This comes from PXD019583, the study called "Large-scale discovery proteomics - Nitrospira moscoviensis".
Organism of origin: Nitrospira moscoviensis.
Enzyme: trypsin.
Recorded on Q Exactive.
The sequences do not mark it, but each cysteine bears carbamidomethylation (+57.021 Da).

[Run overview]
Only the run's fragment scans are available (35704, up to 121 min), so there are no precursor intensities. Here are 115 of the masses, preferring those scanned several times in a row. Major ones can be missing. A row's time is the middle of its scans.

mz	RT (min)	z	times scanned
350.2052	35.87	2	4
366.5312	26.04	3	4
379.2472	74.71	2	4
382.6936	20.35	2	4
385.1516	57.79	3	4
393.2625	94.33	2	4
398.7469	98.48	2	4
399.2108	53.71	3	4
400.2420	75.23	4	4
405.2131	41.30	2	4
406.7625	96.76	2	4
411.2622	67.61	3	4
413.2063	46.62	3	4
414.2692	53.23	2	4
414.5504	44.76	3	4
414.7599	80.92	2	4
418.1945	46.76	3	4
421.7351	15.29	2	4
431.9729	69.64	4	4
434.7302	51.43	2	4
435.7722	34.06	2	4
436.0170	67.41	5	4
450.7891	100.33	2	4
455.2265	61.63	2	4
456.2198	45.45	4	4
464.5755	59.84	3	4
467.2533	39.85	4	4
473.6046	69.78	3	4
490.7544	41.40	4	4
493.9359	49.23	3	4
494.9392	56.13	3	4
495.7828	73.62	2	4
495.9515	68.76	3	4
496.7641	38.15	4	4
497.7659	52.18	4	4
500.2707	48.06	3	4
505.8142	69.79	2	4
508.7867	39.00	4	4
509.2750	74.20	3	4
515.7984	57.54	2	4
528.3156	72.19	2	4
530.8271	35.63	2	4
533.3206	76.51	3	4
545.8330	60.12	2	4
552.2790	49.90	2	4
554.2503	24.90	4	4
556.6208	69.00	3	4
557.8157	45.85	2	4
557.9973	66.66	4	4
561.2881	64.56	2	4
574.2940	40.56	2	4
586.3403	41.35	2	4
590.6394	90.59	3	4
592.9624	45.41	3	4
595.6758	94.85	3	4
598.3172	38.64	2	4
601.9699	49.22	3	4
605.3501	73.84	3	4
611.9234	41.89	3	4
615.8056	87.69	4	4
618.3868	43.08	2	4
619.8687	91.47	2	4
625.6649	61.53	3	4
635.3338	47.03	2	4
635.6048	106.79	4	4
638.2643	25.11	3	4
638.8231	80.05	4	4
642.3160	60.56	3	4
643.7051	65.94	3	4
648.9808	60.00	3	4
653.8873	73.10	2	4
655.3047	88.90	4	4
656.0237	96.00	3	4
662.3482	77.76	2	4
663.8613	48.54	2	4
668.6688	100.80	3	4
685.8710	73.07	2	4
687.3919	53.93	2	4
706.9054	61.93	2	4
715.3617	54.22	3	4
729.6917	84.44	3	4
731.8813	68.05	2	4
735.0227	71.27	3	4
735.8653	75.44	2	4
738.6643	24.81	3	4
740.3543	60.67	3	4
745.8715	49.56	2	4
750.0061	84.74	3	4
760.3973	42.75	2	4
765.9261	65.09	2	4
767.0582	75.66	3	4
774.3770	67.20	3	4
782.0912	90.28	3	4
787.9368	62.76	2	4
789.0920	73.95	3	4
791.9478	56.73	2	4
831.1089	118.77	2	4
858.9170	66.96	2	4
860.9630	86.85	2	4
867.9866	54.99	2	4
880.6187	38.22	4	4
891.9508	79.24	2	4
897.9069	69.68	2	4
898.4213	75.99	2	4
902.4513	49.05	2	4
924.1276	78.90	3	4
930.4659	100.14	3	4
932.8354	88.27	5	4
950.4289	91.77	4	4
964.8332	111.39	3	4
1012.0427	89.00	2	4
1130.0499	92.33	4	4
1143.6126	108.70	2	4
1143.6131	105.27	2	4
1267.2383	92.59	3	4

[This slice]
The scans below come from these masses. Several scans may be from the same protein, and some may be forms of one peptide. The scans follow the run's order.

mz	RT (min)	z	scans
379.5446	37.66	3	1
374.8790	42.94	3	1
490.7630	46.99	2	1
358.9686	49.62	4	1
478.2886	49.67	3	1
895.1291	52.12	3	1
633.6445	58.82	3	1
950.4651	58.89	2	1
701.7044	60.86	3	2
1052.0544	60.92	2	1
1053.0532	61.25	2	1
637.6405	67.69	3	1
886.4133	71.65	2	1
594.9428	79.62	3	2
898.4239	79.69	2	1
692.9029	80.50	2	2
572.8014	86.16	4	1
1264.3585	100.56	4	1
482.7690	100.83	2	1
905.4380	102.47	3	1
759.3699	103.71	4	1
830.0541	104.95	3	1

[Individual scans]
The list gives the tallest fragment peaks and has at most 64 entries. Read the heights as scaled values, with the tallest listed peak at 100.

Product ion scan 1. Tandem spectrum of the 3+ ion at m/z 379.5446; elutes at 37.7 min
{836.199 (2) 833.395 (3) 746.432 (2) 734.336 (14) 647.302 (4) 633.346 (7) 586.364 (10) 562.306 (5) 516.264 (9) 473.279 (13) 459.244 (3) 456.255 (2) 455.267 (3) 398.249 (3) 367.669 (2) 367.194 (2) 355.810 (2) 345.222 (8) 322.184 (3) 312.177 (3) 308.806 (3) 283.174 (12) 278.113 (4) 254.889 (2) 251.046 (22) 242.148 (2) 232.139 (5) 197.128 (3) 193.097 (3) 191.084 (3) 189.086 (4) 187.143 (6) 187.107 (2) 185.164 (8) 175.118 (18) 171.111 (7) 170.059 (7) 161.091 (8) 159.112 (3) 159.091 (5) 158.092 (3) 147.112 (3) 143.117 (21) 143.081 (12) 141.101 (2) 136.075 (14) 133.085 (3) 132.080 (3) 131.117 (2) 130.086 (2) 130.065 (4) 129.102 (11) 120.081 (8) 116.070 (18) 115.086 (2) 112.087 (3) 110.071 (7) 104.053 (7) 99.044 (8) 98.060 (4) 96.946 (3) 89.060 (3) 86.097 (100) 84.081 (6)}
Ion assignments: y1 (175.118), y5 (562.306), y6 (633.346), y7 (746.432), b2 (171.111), y1-17 (158.092), a2 (143.117), internal-GGY (278.113), immonium K-17 (84.081), immonium L/I (86.097), immonium M (104.053), immonium R-17 (112.087), immonium Y (136.075)
Putative peptide: LGGYLAAMGKR - very likely
Probably co-isolated: STIVSMGFHR (3+, m/z 378.86): b2 (189.086), y2 (312.177), y3 (459.244), y4 (516.264), y5 (647.302), y6 (734.336)

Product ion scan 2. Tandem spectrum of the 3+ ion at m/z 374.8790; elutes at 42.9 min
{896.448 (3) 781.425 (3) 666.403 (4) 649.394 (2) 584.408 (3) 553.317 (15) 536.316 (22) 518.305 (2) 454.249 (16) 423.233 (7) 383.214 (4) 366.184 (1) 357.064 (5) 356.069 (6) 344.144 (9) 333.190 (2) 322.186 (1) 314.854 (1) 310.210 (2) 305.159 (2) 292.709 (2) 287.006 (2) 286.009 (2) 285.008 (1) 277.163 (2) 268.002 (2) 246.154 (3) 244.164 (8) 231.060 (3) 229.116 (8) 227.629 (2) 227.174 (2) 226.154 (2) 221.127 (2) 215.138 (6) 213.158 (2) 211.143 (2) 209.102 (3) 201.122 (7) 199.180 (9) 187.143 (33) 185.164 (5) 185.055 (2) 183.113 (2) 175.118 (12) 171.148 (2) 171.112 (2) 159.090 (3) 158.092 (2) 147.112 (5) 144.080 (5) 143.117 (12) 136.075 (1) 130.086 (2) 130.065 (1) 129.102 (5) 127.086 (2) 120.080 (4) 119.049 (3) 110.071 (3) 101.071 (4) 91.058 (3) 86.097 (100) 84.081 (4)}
Ion assignments: y1 (175.118), y2 (246.154), y3 (383.214), y4 (454.249), y4^2+ (227.629), y5 (553.317), y5^2+ (277.163), y6 (666.403), y7 (781.425), y8 (896.448), b2 (227.174), y1-17 (158.092), y3-17 (366.184), a2 (199.180), internal-VA-28 (143.117), internal-VA (171.112), internal-IV-28 (185.164), internal-LD-28 (201.122), internal-AH (209.102), internal-IV (213.158), internal-LD (229.116), internal-DD (231.060), internal-LDD (344.144), immonium L/I (86.097), immonium H (110.071)
Putative peptide: ILDDIVAHAR - near certain

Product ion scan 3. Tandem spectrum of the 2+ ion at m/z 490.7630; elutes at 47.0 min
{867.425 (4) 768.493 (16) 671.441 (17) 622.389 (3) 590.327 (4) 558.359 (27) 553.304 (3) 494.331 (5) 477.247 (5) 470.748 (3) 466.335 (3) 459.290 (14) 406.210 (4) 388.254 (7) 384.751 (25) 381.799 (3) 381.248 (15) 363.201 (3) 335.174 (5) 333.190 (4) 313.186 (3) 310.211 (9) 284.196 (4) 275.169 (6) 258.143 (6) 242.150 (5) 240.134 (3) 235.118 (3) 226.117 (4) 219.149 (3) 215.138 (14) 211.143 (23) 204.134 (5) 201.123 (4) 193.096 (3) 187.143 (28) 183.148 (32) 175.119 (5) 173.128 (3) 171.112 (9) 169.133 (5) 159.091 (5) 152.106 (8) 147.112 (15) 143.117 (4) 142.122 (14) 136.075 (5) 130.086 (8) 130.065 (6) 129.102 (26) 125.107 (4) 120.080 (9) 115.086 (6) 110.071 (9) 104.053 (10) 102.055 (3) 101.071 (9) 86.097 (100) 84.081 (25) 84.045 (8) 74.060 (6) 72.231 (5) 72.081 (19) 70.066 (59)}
Compared with scan 1, the neutral mass is about 156.10 Da lighter. The peaks in common include scan 1's b2. Moved by the same mass: scan 1's y5 to 406.210 (y4 here), y6 to 477.247 (y5 here), y7 to 590.327 (y6 here).
Ion assignments: y1 (147.112), y2 (204.134), y3 (335.174), y4 (406.210), y5 (477.247), y6 (590.327), b2 (171.112), y1-18 (129.102), y1-17 (130.086), a2 (143.117), immonium K-17 (84.081), immonium L/I (86.097), immonium M (104.053), immonium Y (136.075)
Putative peptide: LGGYLAAMGK - near certain

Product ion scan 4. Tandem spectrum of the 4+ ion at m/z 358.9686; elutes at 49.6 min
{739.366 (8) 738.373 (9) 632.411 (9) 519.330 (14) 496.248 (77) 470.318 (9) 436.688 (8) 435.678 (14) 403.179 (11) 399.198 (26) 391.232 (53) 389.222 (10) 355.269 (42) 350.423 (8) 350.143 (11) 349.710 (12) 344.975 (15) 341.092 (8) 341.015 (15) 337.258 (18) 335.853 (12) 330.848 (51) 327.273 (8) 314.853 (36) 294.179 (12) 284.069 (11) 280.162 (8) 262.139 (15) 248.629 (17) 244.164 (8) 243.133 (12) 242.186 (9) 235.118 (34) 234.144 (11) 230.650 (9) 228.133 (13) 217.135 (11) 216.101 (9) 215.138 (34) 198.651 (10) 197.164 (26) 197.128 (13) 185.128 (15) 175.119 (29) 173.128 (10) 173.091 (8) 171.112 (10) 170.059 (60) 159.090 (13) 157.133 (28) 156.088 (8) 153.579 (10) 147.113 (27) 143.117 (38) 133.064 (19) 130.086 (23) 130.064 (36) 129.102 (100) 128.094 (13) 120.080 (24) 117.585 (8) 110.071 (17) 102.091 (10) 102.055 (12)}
Ion assignments: y1 (147.113), y2 (262.139), y3 (399.198), y4 (496.248), y4^2+ (248.629), y6 (738.373), b2 (242.186), b3 (355.269), y1-18 (129.102), y1-17 (130.086), b3-18 (337.258), a3 (327.273), internal-LGG (228.133), internal-PHD (350.143), immonium E (102.055), immonium H (110.071)
Putative peptide: KLILGGIEIPHDK - near certain

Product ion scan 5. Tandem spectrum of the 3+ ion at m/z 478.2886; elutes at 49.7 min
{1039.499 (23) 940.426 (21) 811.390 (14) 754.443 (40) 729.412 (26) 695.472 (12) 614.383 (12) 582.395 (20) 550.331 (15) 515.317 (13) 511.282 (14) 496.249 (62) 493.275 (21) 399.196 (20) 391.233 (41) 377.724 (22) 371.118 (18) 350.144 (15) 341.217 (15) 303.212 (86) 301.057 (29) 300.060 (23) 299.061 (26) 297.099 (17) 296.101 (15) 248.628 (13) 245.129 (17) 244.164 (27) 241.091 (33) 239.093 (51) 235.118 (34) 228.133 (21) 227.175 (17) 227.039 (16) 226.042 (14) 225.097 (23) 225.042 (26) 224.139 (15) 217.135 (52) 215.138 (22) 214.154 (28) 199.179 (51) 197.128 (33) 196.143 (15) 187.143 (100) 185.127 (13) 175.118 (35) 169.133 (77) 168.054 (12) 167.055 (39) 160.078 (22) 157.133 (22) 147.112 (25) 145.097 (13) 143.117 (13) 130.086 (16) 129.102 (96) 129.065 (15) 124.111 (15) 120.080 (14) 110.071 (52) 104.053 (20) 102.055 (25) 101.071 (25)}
The same neutral mass as scan 4, in a different charge state and at about the same time. Recurring here: scan 4's y1, y3, y4 and y4^2+.
Ion assignments: y1 (147.112), y3 (399.196), y4 (496.249), y4^2+ (248.628), b6 (582.395), b7 (695.472), y1-18 (129.102), y1-17 (130.086), b3-18^2+ (169.133), immonium E (102.055), immonium H (110.071)
Putative peptide: KLILGGIEIPHDK - very likely

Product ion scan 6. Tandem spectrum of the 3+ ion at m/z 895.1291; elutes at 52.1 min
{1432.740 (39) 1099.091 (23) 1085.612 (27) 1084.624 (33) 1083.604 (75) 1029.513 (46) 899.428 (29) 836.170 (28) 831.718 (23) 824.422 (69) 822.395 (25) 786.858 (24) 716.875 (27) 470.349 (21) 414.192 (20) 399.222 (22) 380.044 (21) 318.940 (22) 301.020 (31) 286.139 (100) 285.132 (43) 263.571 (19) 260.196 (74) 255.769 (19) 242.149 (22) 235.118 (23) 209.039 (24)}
Ion assignments: y2 (260.196), y10 (1083.604), y13 (1432.740), y13^2+ (716.875), b3 (286.139), b4 (399.222)
Putative peptide: GLDLQVVYHSHPHDPARPSVTDIK via the M+2 peak - toss-up

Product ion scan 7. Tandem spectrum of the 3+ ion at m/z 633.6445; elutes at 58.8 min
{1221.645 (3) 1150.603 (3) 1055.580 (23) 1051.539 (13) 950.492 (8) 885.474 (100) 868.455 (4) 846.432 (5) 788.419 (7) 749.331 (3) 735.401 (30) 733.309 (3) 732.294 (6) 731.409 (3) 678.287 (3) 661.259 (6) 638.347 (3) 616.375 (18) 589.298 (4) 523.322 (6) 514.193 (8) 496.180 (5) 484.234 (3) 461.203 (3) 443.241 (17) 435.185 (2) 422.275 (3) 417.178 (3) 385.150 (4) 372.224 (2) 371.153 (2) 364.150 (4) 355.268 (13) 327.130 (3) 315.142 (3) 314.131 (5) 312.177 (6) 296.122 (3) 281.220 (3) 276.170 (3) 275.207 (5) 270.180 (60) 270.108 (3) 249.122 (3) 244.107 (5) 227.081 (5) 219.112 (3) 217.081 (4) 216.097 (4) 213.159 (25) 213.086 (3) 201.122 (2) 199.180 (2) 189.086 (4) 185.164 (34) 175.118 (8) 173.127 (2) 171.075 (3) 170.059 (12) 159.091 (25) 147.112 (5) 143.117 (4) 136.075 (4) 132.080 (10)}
Ion assignments: y1 (147.112), y2 (275.207), y3 (422.275), y4 (523.322), y5 (638.347), y6 (735.401), y8 (950.492), y9 (1051.539), y10 (1150.603), y11 (1221.645), b2 (244.107), b3 (315.142), b6 (678.287), b7 (749.331), y7-17 (846.432), internal-GAS (216.097), internal-PDT-18 (296.122), internal-PDT (314.131), internal-SEF (364.150), internal-ASEF (435.185), internal-PDTF (461.203), internal-PDTFK (589.298), immonium W (159.091)
Putative peptide: WGASEFAVTSQPDTFKK - near certain
Probably co-isolated: IVGLPGDTIQVR (2+, m/z 634.37): y1 (175.118), b2 (213.159), b3 (270.180), y5 (616.375), y7 (788.419), y8 (885.474), y10 (1055.580)

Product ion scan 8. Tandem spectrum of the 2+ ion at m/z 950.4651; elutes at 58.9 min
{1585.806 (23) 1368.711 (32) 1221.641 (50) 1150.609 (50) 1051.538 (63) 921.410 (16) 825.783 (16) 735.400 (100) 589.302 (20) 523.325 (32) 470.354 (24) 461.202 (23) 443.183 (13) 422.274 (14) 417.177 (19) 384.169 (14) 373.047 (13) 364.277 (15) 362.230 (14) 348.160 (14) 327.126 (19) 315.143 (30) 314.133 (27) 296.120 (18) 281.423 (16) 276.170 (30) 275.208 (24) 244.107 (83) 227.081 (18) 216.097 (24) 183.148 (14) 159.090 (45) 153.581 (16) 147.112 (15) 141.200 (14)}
Ion assignments: y1 (147.112), y2 (275.208), y3 (422.274), y4 (523.325), y6 (735.400), y9 (1051.538), y10 (1150.609), y11 (1221.641), y12 (1368.711), b2 (244.107), b3 (315.143), b4-18 (384.169), internal-SQ (216.097), internal-FK (276.170), internal-PDT-18 (296.120), internal-PDT (314.133), internal-PDTF (461.202), immonium W (159.090)
Putative peptide: WGASEFAVTSQPDTFKK via the M+1 peak - near certain

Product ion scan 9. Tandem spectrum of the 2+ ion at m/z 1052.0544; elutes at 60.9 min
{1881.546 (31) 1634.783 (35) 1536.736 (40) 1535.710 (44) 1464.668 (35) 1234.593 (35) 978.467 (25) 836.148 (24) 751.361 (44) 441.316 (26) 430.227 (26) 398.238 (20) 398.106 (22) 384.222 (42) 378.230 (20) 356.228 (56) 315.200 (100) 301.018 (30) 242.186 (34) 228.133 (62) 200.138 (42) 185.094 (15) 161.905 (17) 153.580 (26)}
Ion assignments: y3 (315.200), y4 (430.227), y7 (751.361), y9 (978.467), y12 (1234.593), y14 (1464.668), y15 (1535.710), y16 (1634.783), b2 (242.186), b3 (356.228), y2-18 (200.138), internal-NI (228.133), internal-NIVA (398.238)
Putative peptide: IKNIVATEGAQNLSSFDPAK - very likely

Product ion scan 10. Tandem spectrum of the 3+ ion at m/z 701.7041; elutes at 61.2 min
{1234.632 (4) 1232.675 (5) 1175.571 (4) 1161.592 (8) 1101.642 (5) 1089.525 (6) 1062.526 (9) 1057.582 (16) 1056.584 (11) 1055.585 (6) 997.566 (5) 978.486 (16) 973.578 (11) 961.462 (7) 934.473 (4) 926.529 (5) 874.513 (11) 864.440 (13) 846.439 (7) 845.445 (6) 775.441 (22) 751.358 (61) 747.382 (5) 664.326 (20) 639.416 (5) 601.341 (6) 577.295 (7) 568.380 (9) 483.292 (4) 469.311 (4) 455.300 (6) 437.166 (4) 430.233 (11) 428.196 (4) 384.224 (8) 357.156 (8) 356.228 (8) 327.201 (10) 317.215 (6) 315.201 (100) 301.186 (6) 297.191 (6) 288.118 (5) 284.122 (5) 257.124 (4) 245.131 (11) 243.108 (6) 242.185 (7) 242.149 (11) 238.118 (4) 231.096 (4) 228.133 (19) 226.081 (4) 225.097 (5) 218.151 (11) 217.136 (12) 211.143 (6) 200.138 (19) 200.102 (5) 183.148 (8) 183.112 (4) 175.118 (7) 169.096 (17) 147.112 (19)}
Same neutral mass as scan 9, in a different charge state and at about the same time. Recurring here: scan 9's b2, b3, y3, y4, y7 and y9.
Ion assignments: y1 (147.112), y2 (218.151), y3 (315.201), y4 (430.233), y5 (577.295), y6 (664.326), y7 (751.358), y8 (864.440), y9 (978.486), b2 (242.185), b3 (356.228), b4 (469.311), b5 (568.380), b6 (639.416), b9 (926.529), b10 (997.566), y2-18 (200.138), y3-18 (297.191), y8-18 (846.439), y9-17 (961.462), y10-17 (1089.525), b18-18^2+ (934.473), internal-PA (169.096), internal-AQ (200.102), internal-NI (228.133), internal-TE (231.096), internal-QN (243.108), internal-GAQ (257.124), internal-DPA (284.122), internal-TEG (288.118), internal-NIV (327.201), internal-SSFD (437.166)
Putative peptide: IKNIVATEGAQNLSSFDPAK - near certain

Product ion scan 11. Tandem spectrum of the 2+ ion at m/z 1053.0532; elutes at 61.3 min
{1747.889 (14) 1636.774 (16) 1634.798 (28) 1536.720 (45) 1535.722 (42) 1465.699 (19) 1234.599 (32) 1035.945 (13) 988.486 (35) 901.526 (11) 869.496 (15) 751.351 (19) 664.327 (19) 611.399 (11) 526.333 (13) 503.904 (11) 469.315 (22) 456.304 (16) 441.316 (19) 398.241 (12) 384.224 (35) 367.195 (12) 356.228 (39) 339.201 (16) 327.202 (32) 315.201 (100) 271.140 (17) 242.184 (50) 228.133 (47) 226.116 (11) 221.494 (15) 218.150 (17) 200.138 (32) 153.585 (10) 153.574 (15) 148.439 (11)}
Ion assignments: y2 (218.150), y3 (315.201), y6 (664.327), y7 (751.351), y12 (1234.599), y15 (1535.722), y16 (1634.798), y17 (1747.889), b2 (242.184), b3 (356.228), b4 (469.315), b8 (869.496), y2-18 (200.138), b3-17 (339.201), a4 (441.316), internal-NI (228.133), internal-NIV (327.202), internal-NIVA (398.241), y15 iso1 (1536.720)
Putative peptide: IKNIVATEGAQNLSSFDPAK via the M+2 peak - very likely

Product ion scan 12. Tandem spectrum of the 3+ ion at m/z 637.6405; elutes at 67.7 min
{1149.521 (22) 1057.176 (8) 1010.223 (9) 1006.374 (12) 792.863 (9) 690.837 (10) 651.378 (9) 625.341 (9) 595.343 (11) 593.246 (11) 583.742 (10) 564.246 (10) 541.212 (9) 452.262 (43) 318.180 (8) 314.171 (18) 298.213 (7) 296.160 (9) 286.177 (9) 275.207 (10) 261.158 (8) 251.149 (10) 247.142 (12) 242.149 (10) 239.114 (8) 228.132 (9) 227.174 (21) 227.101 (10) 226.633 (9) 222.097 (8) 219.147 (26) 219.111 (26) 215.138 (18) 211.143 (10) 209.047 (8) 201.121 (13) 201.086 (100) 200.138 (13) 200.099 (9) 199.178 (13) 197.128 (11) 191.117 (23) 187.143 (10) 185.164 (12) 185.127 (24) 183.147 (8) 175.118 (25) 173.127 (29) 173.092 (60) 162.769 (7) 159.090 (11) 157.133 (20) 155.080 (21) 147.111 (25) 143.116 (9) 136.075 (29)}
Ion assignments: y1 (147.111), y2 (275.207), y6 (651.378), y10 (1149.521), b2 (201.086), b3 (314.171), b3-18 (296.160), b10-18^2+ (564.246), a2 (173.092), a3 (286.177), internal-AFV (318.180)
Putative peptide: AEIAFVMDMHDFSAAKK - very likely

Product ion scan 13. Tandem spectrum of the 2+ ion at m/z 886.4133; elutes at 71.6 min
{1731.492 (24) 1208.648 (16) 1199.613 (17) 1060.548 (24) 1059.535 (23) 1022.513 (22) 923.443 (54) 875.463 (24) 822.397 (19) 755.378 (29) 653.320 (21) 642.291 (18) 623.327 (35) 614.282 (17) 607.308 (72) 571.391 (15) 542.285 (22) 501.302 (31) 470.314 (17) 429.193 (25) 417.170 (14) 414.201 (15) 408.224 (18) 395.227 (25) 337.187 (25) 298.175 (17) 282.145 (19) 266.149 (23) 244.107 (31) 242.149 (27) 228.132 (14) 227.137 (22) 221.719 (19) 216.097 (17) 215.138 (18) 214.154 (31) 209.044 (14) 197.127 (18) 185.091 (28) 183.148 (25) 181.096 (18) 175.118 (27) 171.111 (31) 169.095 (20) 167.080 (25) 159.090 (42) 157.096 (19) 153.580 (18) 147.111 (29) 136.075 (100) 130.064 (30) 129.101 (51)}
Ion assignments: y1 (147.111), y3 (395.227), y5 (607.308), y7 (822.397), y8 (923.443), y9 (1022.513), b2 (244.107), y1-18 (129.101), internal-GAS (216.097), immonium W (159.090)
Putative peptide: WGASEFAVTSQPDTFK via the M+1 peak - very likely

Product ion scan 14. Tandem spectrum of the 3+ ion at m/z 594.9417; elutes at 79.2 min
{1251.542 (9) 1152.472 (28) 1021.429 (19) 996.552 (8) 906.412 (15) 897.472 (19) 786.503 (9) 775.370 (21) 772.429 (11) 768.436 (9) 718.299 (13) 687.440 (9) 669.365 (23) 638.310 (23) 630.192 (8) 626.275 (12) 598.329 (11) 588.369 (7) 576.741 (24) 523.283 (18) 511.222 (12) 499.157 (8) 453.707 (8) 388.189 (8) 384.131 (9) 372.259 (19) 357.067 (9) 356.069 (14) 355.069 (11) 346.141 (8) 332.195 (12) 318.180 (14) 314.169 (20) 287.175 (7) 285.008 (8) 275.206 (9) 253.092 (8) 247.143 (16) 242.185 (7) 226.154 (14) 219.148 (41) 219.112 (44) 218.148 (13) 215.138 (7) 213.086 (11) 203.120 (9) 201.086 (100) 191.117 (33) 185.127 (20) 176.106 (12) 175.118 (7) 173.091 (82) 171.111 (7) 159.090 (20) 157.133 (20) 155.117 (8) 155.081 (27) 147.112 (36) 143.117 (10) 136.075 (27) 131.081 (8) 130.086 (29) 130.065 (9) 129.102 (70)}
Compared with scan 12, the neutral mass is about 128.10 Da lighter. Recurring here: scan 12's b2, b3 and y1. Shifted by that mass: that scan's y6 to 523.283 (y5 here), y10 to 1021.429 (y9 here).
Ion assignments: y1 (147.112), y2 (218.148), y5 (523.283), y6 (638.310), y7 (775.370), y7^2+ (388.189), y8 (906.412), y8^2+ (453.707), y9 (1021.429), y9^2+ (511.222), y10 (1152.472), y10^2+ (576.741), y11 (1251.542), y11^2+ (626.275), b2 (201.086), b3 (314.169), y1-18 (129.102), y1-17 (130.086), a2 (173.091), internal-IA-28 (157.133), internal-IA (185.127), internal-AF-28 (191.117), internal-AF (219.112), internal-FV-28 (219.148), internal-FV (247.143), internal-HD (253.092), internal-AFV (318.180), internal-IAF (332.195), internal-VMD (346.141), internal-DMH (384.131), internal-DMHD (499.157)
Putative peptide: AEIAFVMDMHDFSAAK - near certain

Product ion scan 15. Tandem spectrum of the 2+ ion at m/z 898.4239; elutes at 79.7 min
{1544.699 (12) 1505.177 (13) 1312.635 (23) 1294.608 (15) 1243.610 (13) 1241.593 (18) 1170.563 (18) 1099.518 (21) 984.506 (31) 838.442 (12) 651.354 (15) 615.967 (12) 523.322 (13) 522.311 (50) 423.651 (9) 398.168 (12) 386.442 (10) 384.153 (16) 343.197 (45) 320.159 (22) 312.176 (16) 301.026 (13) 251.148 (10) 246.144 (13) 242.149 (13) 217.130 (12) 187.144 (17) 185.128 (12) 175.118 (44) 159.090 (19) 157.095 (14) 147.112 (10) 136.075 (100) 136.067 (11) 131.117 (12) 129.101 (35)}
Ion assignments: y1 (175.118), y2 (312.176), y4 (522.311), y5 (651.354), y7 (984.506), y8 (1099.518), y9 (1170.563), y10 (1241.593), y11 (1312.635), b2 (157.095), b3 (320.159), a2 (129.101), internal-LH (251.148), internal-GYY (384.153), internal-YYA (398.168), immonium Y (136.075), immonium W (159.090)
Putative peptide: VGYYAAADFWEPLHR via the M+1 peak - very likely

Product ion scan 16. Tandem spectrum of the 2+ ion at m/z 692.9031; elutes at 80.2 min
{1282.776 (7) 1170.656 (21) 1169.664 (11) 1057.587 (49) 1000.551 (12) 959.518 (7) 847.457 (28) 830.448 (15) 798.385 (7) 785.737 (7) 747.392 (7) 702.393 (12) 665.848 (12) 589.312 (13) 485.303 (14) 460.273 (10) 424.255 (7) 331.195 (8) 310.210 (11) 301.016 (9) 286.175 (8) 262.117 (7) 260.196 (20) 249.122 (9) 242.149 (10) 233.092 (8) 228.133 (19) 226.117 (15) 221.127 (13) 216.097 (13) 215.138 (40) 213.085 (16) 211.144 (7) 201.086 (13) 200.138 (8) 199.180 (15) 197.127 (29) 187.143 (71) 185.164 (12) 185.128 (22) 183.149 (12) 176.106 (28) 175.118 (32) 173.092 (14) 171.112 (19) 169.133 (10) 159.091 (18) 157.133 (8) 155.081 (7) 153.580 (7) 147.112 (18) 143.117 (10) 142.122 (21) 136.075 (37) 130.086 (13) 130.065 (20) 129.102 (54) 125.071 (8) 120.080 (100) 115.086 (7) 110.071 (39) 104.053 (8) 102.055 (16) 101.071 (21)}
Ion assignments: y1 (147.112), y2 (260.196), y4 (460.273), y5 (589.312), y6 (702.393), y7 (830.448), y9 (1000.551), y10 (1057.587), y11 (1170.656), b2 (215.138), y1-18 (129.102), y1-17 (130.086), b2-18 (197.127), b3-18 (310.210), b5-18 (424.255), a2 (187.143), internal-IGG (228.133), immonium Q (101.071), immonium E (102.055)
Putative peptide: ITIGGLQLEAELK - near certain

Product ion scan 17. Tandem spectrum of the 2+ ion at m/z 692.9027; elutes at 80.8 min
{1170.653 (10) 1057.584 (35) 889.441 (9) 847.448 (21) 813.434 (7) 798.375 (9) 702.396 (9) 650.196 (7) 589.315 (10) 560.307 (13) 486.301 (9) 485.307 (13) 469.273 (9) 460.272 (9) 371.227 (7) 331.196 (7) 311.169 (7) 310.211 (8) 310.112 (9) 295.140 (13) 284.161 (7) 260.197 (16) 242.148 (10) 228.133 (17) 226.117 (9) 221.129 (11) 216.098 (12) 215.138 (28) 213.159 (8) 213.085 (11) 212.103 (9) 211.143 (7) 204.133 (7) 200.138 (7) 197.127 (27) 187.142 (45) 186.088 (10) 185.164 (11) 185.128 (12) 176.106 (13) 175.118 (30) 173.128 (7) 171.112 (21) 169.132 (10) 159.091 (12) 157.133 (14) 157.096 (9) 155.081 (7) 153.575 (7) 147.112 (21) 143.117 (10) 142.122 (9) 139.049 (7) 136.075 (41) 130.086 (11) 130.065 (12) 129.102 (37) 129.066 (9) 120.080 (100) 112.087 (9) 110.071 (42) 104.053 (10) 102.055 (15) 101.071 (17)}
Same precursor as scan 16. The peaks in common include scan 16's b2, y1, y2, y4, y5, y6, y10 and y11.
Ion assignments: y1 (147.112), y2 (260.197), y4 (460.272), y5 (589.315), y6 (702.396), y10 (1057.584), y11 (1170.653), b2 (215.138), y1-18 (129.102), y1-17 (130.086), y3-18 (371.227), y7-17 (813.434), b2-18 (197.127), b3-18 (310.211), a2 (187.142), internal-IGG (228.133), immonium Q (101.071), immonium E (102.055)
Putative peptide: ITIGGLQLEAELK - near certain

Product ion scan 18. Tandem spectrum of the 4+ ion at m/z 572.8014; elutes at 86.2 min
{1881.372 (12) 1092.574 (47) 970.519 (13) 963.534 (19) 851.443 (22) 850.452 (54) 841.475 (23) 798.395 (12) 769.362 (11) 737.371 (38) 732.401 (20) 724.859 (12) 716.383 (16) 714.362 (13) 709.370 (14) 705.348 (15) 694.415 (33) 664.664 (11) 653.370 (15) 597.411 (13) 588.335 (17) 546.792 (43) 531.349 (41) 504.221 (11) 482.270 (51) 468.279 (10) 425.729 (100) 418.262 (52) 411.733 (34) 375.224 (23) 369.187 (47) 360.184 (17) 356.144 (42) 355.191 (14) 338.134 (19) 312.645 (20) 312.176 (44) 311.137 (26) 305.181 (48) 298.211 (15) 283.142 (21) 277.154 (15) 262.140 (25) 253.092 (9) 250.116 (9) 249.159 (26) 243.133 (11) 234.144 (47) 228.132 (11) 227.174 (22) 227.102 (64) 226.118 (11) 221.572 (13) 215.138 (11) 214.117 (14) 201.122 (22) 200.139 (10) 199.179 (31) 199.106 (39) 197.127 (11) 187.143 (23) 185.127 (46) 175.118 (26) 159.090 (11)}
Ion assignments: y2 (234.144), y3 (305.181), y4 (418.262), y5 (531.349), y6 (694.415), y7 (841.475), y8 (970.519), b5^2+ (312.645), b6 (737.371), b6^2+ (369.187), b7 (850.452), b7^2+ (425.729), b8 (963.534), b8^2+ (482.270), b9 (1092.574), b9^2+ (546.792), y4-17^2+ (201.122), b6-18^2+ (360.184), a6 (709.370), internal-LA (185.127), internal-EP-28 (199.106), internal-LL-28 (199.179), internal-LE-28 (215.138), internal-EP (227.102), internal-LL (227.174), internal-LE (243.133), internal-YI-28 (249.159), internal-YI (277.154), internal-FY-28 (283.142), internal-ILA (298.211), internal-FY (311.137), internal-EPE-18 (338.134), internal-EPE (356.144)
Putative peptide: HRQDSLLLEPEEFYILASK - near certain

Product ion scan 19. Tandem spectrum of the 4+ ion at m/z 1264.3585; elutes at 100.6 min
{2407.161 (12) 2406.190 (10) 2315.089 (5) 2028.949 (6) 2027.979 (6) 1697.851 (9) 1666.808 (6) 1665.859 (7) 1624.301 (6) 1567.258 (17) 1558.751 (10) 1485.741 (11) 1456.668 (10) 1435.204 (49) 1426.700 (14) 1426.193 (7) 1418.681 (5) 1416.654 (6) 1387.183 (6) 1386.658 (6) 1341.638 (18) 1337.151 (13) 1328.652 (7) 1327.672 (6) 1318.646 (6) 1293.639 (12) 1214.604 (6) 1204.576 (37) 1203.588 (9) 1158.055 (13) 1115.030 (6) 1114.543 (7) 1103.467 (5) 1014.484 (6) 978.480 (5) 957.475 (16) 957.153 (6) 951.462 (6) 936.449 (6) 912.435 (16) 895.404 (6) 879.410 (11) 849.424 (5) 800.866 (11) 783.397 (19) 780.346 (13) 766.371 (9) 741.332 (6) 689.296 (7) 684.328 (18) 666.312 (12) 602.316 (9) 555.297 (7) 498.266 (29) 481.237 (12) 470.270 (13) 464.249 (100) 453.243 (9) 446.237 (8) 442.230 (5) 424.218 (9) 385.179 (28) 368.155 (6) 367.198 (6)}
Ion assignments: none made
Putative peptide: not identified

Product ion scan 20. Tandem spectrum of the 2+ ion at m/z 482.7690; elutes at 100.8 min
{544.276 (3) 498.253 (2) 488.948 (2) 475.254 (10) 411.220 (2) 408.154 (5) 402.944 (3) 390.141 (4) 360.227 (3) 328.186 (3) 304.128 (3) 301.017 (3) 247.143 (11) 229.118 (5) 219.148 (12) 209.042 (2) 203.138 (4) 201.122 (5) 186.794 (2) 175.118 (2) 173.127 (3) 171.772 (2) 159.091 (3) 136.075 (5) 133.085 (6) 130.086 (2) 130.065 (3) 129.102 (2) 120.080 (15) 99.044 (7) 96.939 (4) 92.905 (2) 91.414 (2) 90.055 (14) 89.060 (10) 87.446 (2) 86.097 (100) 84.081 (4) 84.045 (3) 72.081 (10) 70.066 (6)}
Ion assignments: y1 (90.055), y2 (203.138), b2 (247.143), b3 (360.227), b4 (475.254), a2 (219.148), internal-LS-28 (173.127), internal-LS (201.122), internal-ID (229.118), internal-VID (328.186), immonium V (72.081), immonium L/I (86.097), immonium F (120.080)
Putative peptide: FVIDLSSLA - near certain

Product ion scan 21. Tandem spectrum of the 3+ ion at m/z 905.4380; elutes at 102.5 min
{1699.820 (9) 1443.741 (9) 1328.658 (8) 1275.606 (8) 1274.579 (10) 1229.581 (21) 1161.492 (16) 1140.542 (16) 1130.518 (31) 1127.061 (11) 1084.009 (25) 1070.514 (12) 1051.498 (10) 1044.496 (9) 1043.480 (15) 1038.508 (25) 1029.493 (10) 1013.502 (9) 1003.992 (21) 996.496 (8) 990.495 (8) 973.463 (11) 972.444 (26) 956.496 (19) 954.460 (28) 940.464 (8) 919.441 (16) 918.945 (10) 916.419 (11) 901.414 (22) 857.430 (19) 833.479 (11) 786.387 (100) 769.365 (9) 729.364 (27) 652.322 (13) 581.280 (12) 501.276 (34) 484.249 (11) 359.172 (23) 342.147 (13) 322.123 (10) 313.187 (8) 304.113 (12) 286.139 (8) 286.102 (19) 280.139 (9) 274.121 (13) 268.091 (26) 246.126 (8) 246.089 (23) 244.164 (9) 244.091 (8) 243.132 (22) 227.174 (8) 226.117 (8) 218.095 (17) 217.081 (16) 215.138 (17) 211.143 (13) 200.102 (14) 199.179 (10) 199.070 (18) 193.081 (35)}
Ion assignments: y2 (193.081), y3 (322.123), b8 (786.387), b9 (857.430), b10 (956.496), b18 (1699.820), b19^2+ (918.945), b20^2+ (954.460), b21^2+ (1003.992), b22^2+ (1084.009), b23^2+ (1140.542), y3-18 (304.113), b2-17 (211.143), b8-17 (769.365), b11-17 (996.496), internal-GEG (244.091), internal-AHA (280.139), internal-GLD (286.139), b19^2+ iso1 (919.441)
Putative peptide: VKSGEGLDAVGNEAGMIAHAVCLIESS - very likely

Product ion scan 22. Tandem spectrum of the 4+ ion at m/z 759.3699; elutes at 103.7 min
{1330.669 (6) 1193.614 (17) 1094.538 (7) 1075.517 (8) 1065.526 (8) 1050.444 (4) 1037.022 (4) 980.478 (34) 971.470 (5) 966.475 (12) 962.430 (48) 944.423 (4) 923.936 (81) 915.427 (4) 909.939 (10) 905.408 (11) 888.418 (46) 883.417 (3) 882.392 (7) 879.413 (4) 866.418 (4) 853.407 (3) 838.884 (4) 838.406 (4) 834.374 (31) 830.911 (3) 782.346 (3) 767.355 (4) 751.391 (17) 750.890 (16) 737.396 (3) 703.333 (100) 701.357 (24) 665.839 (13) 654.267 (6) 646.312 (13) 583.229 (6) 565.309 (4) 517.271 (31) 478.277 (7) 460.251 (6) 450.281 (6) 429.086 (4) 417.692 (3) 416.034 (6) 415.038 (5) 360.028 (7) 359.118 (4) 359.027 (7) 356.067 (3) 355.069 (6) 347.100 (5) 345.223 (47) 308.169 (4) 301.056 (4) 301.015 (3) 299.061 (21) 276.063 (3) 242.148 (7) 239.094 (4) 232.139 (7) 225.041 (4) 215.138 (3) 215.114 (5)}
Ion assignments: y2 (232.139), y3 (345.223), y4 (460.251), y5 (517.271), y6 (646.312), y7 (703.333), y8 (834.374), y8^2+ (417.692), y9 (905.408), y10 (962.430), y11 (1075.517), b5 (478.277), b6 (565.309), b9 (882.392), b11 (1094.538), b12 (1193.614), b13 (1330.669), b13^2+ (665.839), b14^2+ (701.357), b15^2+ (750.890), b16^2+ (830.911), b17^2+ (888.418), b18^2+ (923.936), b19^2+ (980.478), b20^2+ (1037.022), b21^2+ (1065.526), y2-17 (215.114), y10-18 (944.423), b17-18^2+ (879.413), b19-18^2+ (971.470), a5 (450.281), internal-LGA (242.148), internal-CD (276.063), internal-LGH (308.169), internal-CDA (347.100), internal-GEGD (359.118), b15^2+ iso1 (751.391)
Putative peptide: GLLGHSDSDVLVHAVCDALLGAMGEGDLGR - near certain

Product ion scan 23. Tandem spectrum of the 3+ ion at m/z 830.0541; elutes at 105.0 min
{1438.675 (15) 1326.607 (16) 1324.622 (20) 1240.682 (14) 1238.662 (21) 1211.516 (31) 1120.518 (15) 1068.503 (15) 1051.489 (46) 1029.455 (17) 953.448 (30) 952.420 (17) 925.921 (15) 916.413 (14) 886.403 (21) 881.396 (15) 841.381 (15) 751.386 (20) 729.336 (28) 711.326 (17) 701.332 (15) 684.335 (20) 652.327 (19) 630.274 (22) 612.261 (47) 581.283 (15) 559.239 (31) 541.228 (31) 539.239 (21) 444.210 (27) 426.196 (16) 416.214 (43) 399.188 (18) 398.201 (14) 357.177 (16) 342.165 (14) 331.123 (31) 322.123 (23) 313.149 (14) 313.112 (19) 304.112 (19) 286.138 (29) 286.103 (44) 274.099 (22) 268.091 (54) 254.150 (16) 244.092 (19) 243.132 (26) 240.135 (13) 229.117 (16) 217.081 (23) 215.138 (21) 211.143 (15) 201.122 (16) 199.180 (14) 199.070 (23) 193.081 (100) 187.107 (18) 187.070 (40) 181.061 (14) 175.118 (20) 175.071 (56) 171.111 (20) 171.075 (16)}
Ion assignments: y2 (193.081), y3 (322.123), b3 (274.099), b4 (331.123), b5 (444.210), b6 (559.239), b7 (630.274), b8 (729.336), b11 (1029.455), y2-18 (175.071), y3-18 (304.112), y10-18 (1068.503), b4-18 (313.112), b5-18 (426.196), b6-18 (541.228), b7-18 (612.261), b8-18 (711.326), a5 (416.214), internal-GEG (244.092), internal-GLD (286.138), internal-GEGL (357.177)
Putative peptide: SGEGLDAVGNEAGMIAHAVCLIESS via the M+1 peak - very likely

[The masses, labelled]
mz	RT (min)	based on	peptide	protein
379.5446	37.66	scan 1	LGGYLAAMGKR	ispF
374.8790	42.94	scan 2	ILDDIVAHAR	MPN domain-containing protein (A0A0K2GCZ1)
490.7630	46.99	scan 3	LGGYLAAMGK	ispF
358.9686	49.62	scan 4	KLILGGIEIPHDK	ispF
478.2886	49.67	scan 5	KLILGGIEIPHDK	ispF
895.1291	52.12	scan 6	GLDLQVVYHSHPHDPARPSVTDIK via the M+2 peak (uncertain)	MPN domain-containing protein (A0A0K2GCZ1), if the peptide is right
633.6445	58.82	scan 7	WGASEFAVTSQPDTFKK	adhC
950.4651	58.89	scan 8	WGASEFAVTSQPDTFKK via the M+1 peak	adhC
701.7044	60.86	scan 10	IKNIVATEGAQNLSSFDPAK	MPN domain-containing protein (A0A0K2GCZ1)
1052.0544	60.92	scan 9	IKNIVATEGAQNLSSFDPAK	MPN domain-containing protein (A0A0K2GCZ1)
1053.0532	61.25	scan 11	IKNIVATEGAQNLSSFDPAK via the M+2 peak	MPN domain-containing protein (A0A0K2GCZ1)
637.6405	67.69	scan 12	AEIAFVMDMHDFSAAKK	MPN domain-containing protein (A0A0K2GCZ1)
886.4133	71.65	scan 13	WGASEFAVTSQPDTFK via the M+1 peak	adhC
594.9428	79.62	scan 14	AEIAFVMDMHDFSAAK	MPN domain-containing protein (A0A0K2GCZ1)
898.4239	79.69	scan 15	VGYYAAADFWEPLHR via the M+1 peak	Putative 2-deoxycytidine 5-triphosphate deaminase (A0A0K2GHY9)
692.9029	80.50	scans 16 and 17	ITIGGLQLEAELK	Cyclophilin TM1367-like domain-containing protein (A0A0K2GAA9)
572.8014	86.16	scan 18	HRQDSLLLEPEEFYILASK	Putative 2-deoxycytidine 5-triphosphate deaminase (A0A0K2GHY9)
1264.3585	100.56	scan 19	unlabelled	-
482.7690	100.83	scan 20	FVIDLSSLA	adhC
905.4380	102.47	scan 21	VKSGEGLDAVGNEAGMIAHAVCLIESS	ispF
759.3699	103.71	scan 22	GLLGHSDSDVLVHAVCDALLGAMGEGDLGR	ispF
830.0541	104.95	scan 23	SGEGLDAVGNEAGMIAHAVCLIESS via the M+1 peak	ispF

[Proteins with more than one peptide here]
- Scans 1, 3, 4, 5, 21, 22 and 23: 6 peptides of 2-C-methyl-D-erythritol 2,4-cyclodiphosphate synthase (ispF, A0A0K2GFY9). These scans cover residues 17-59, 105-115 and 131-157 of its 157 residues.
- Scans 2, 9, 10, 11, 12 and 14: 4 peptides of MPN domain-containing protein (NITMOv2_2403, A0A0K2GCZ1). These scans cover residues 10-19, 43-62 and 75-91 of its 169 residues. Scan 6 may belong here too.
- Scans 7, 8, 13 and 20: 3 peptides of Alcohol dehydrogenase, NADP-dependent (adhC, A0A0K2GIJ3). These scans cover residues 217-233 and 339-347 of its 347 residues.
- Scans 15 and 18: 2 peptides of Putative 2-deoxycytidine 5-triphosphate deaminase (NITMOv2_4080, A0A0K2GHY9). These scans cover residues 247-280 of its 384 residues.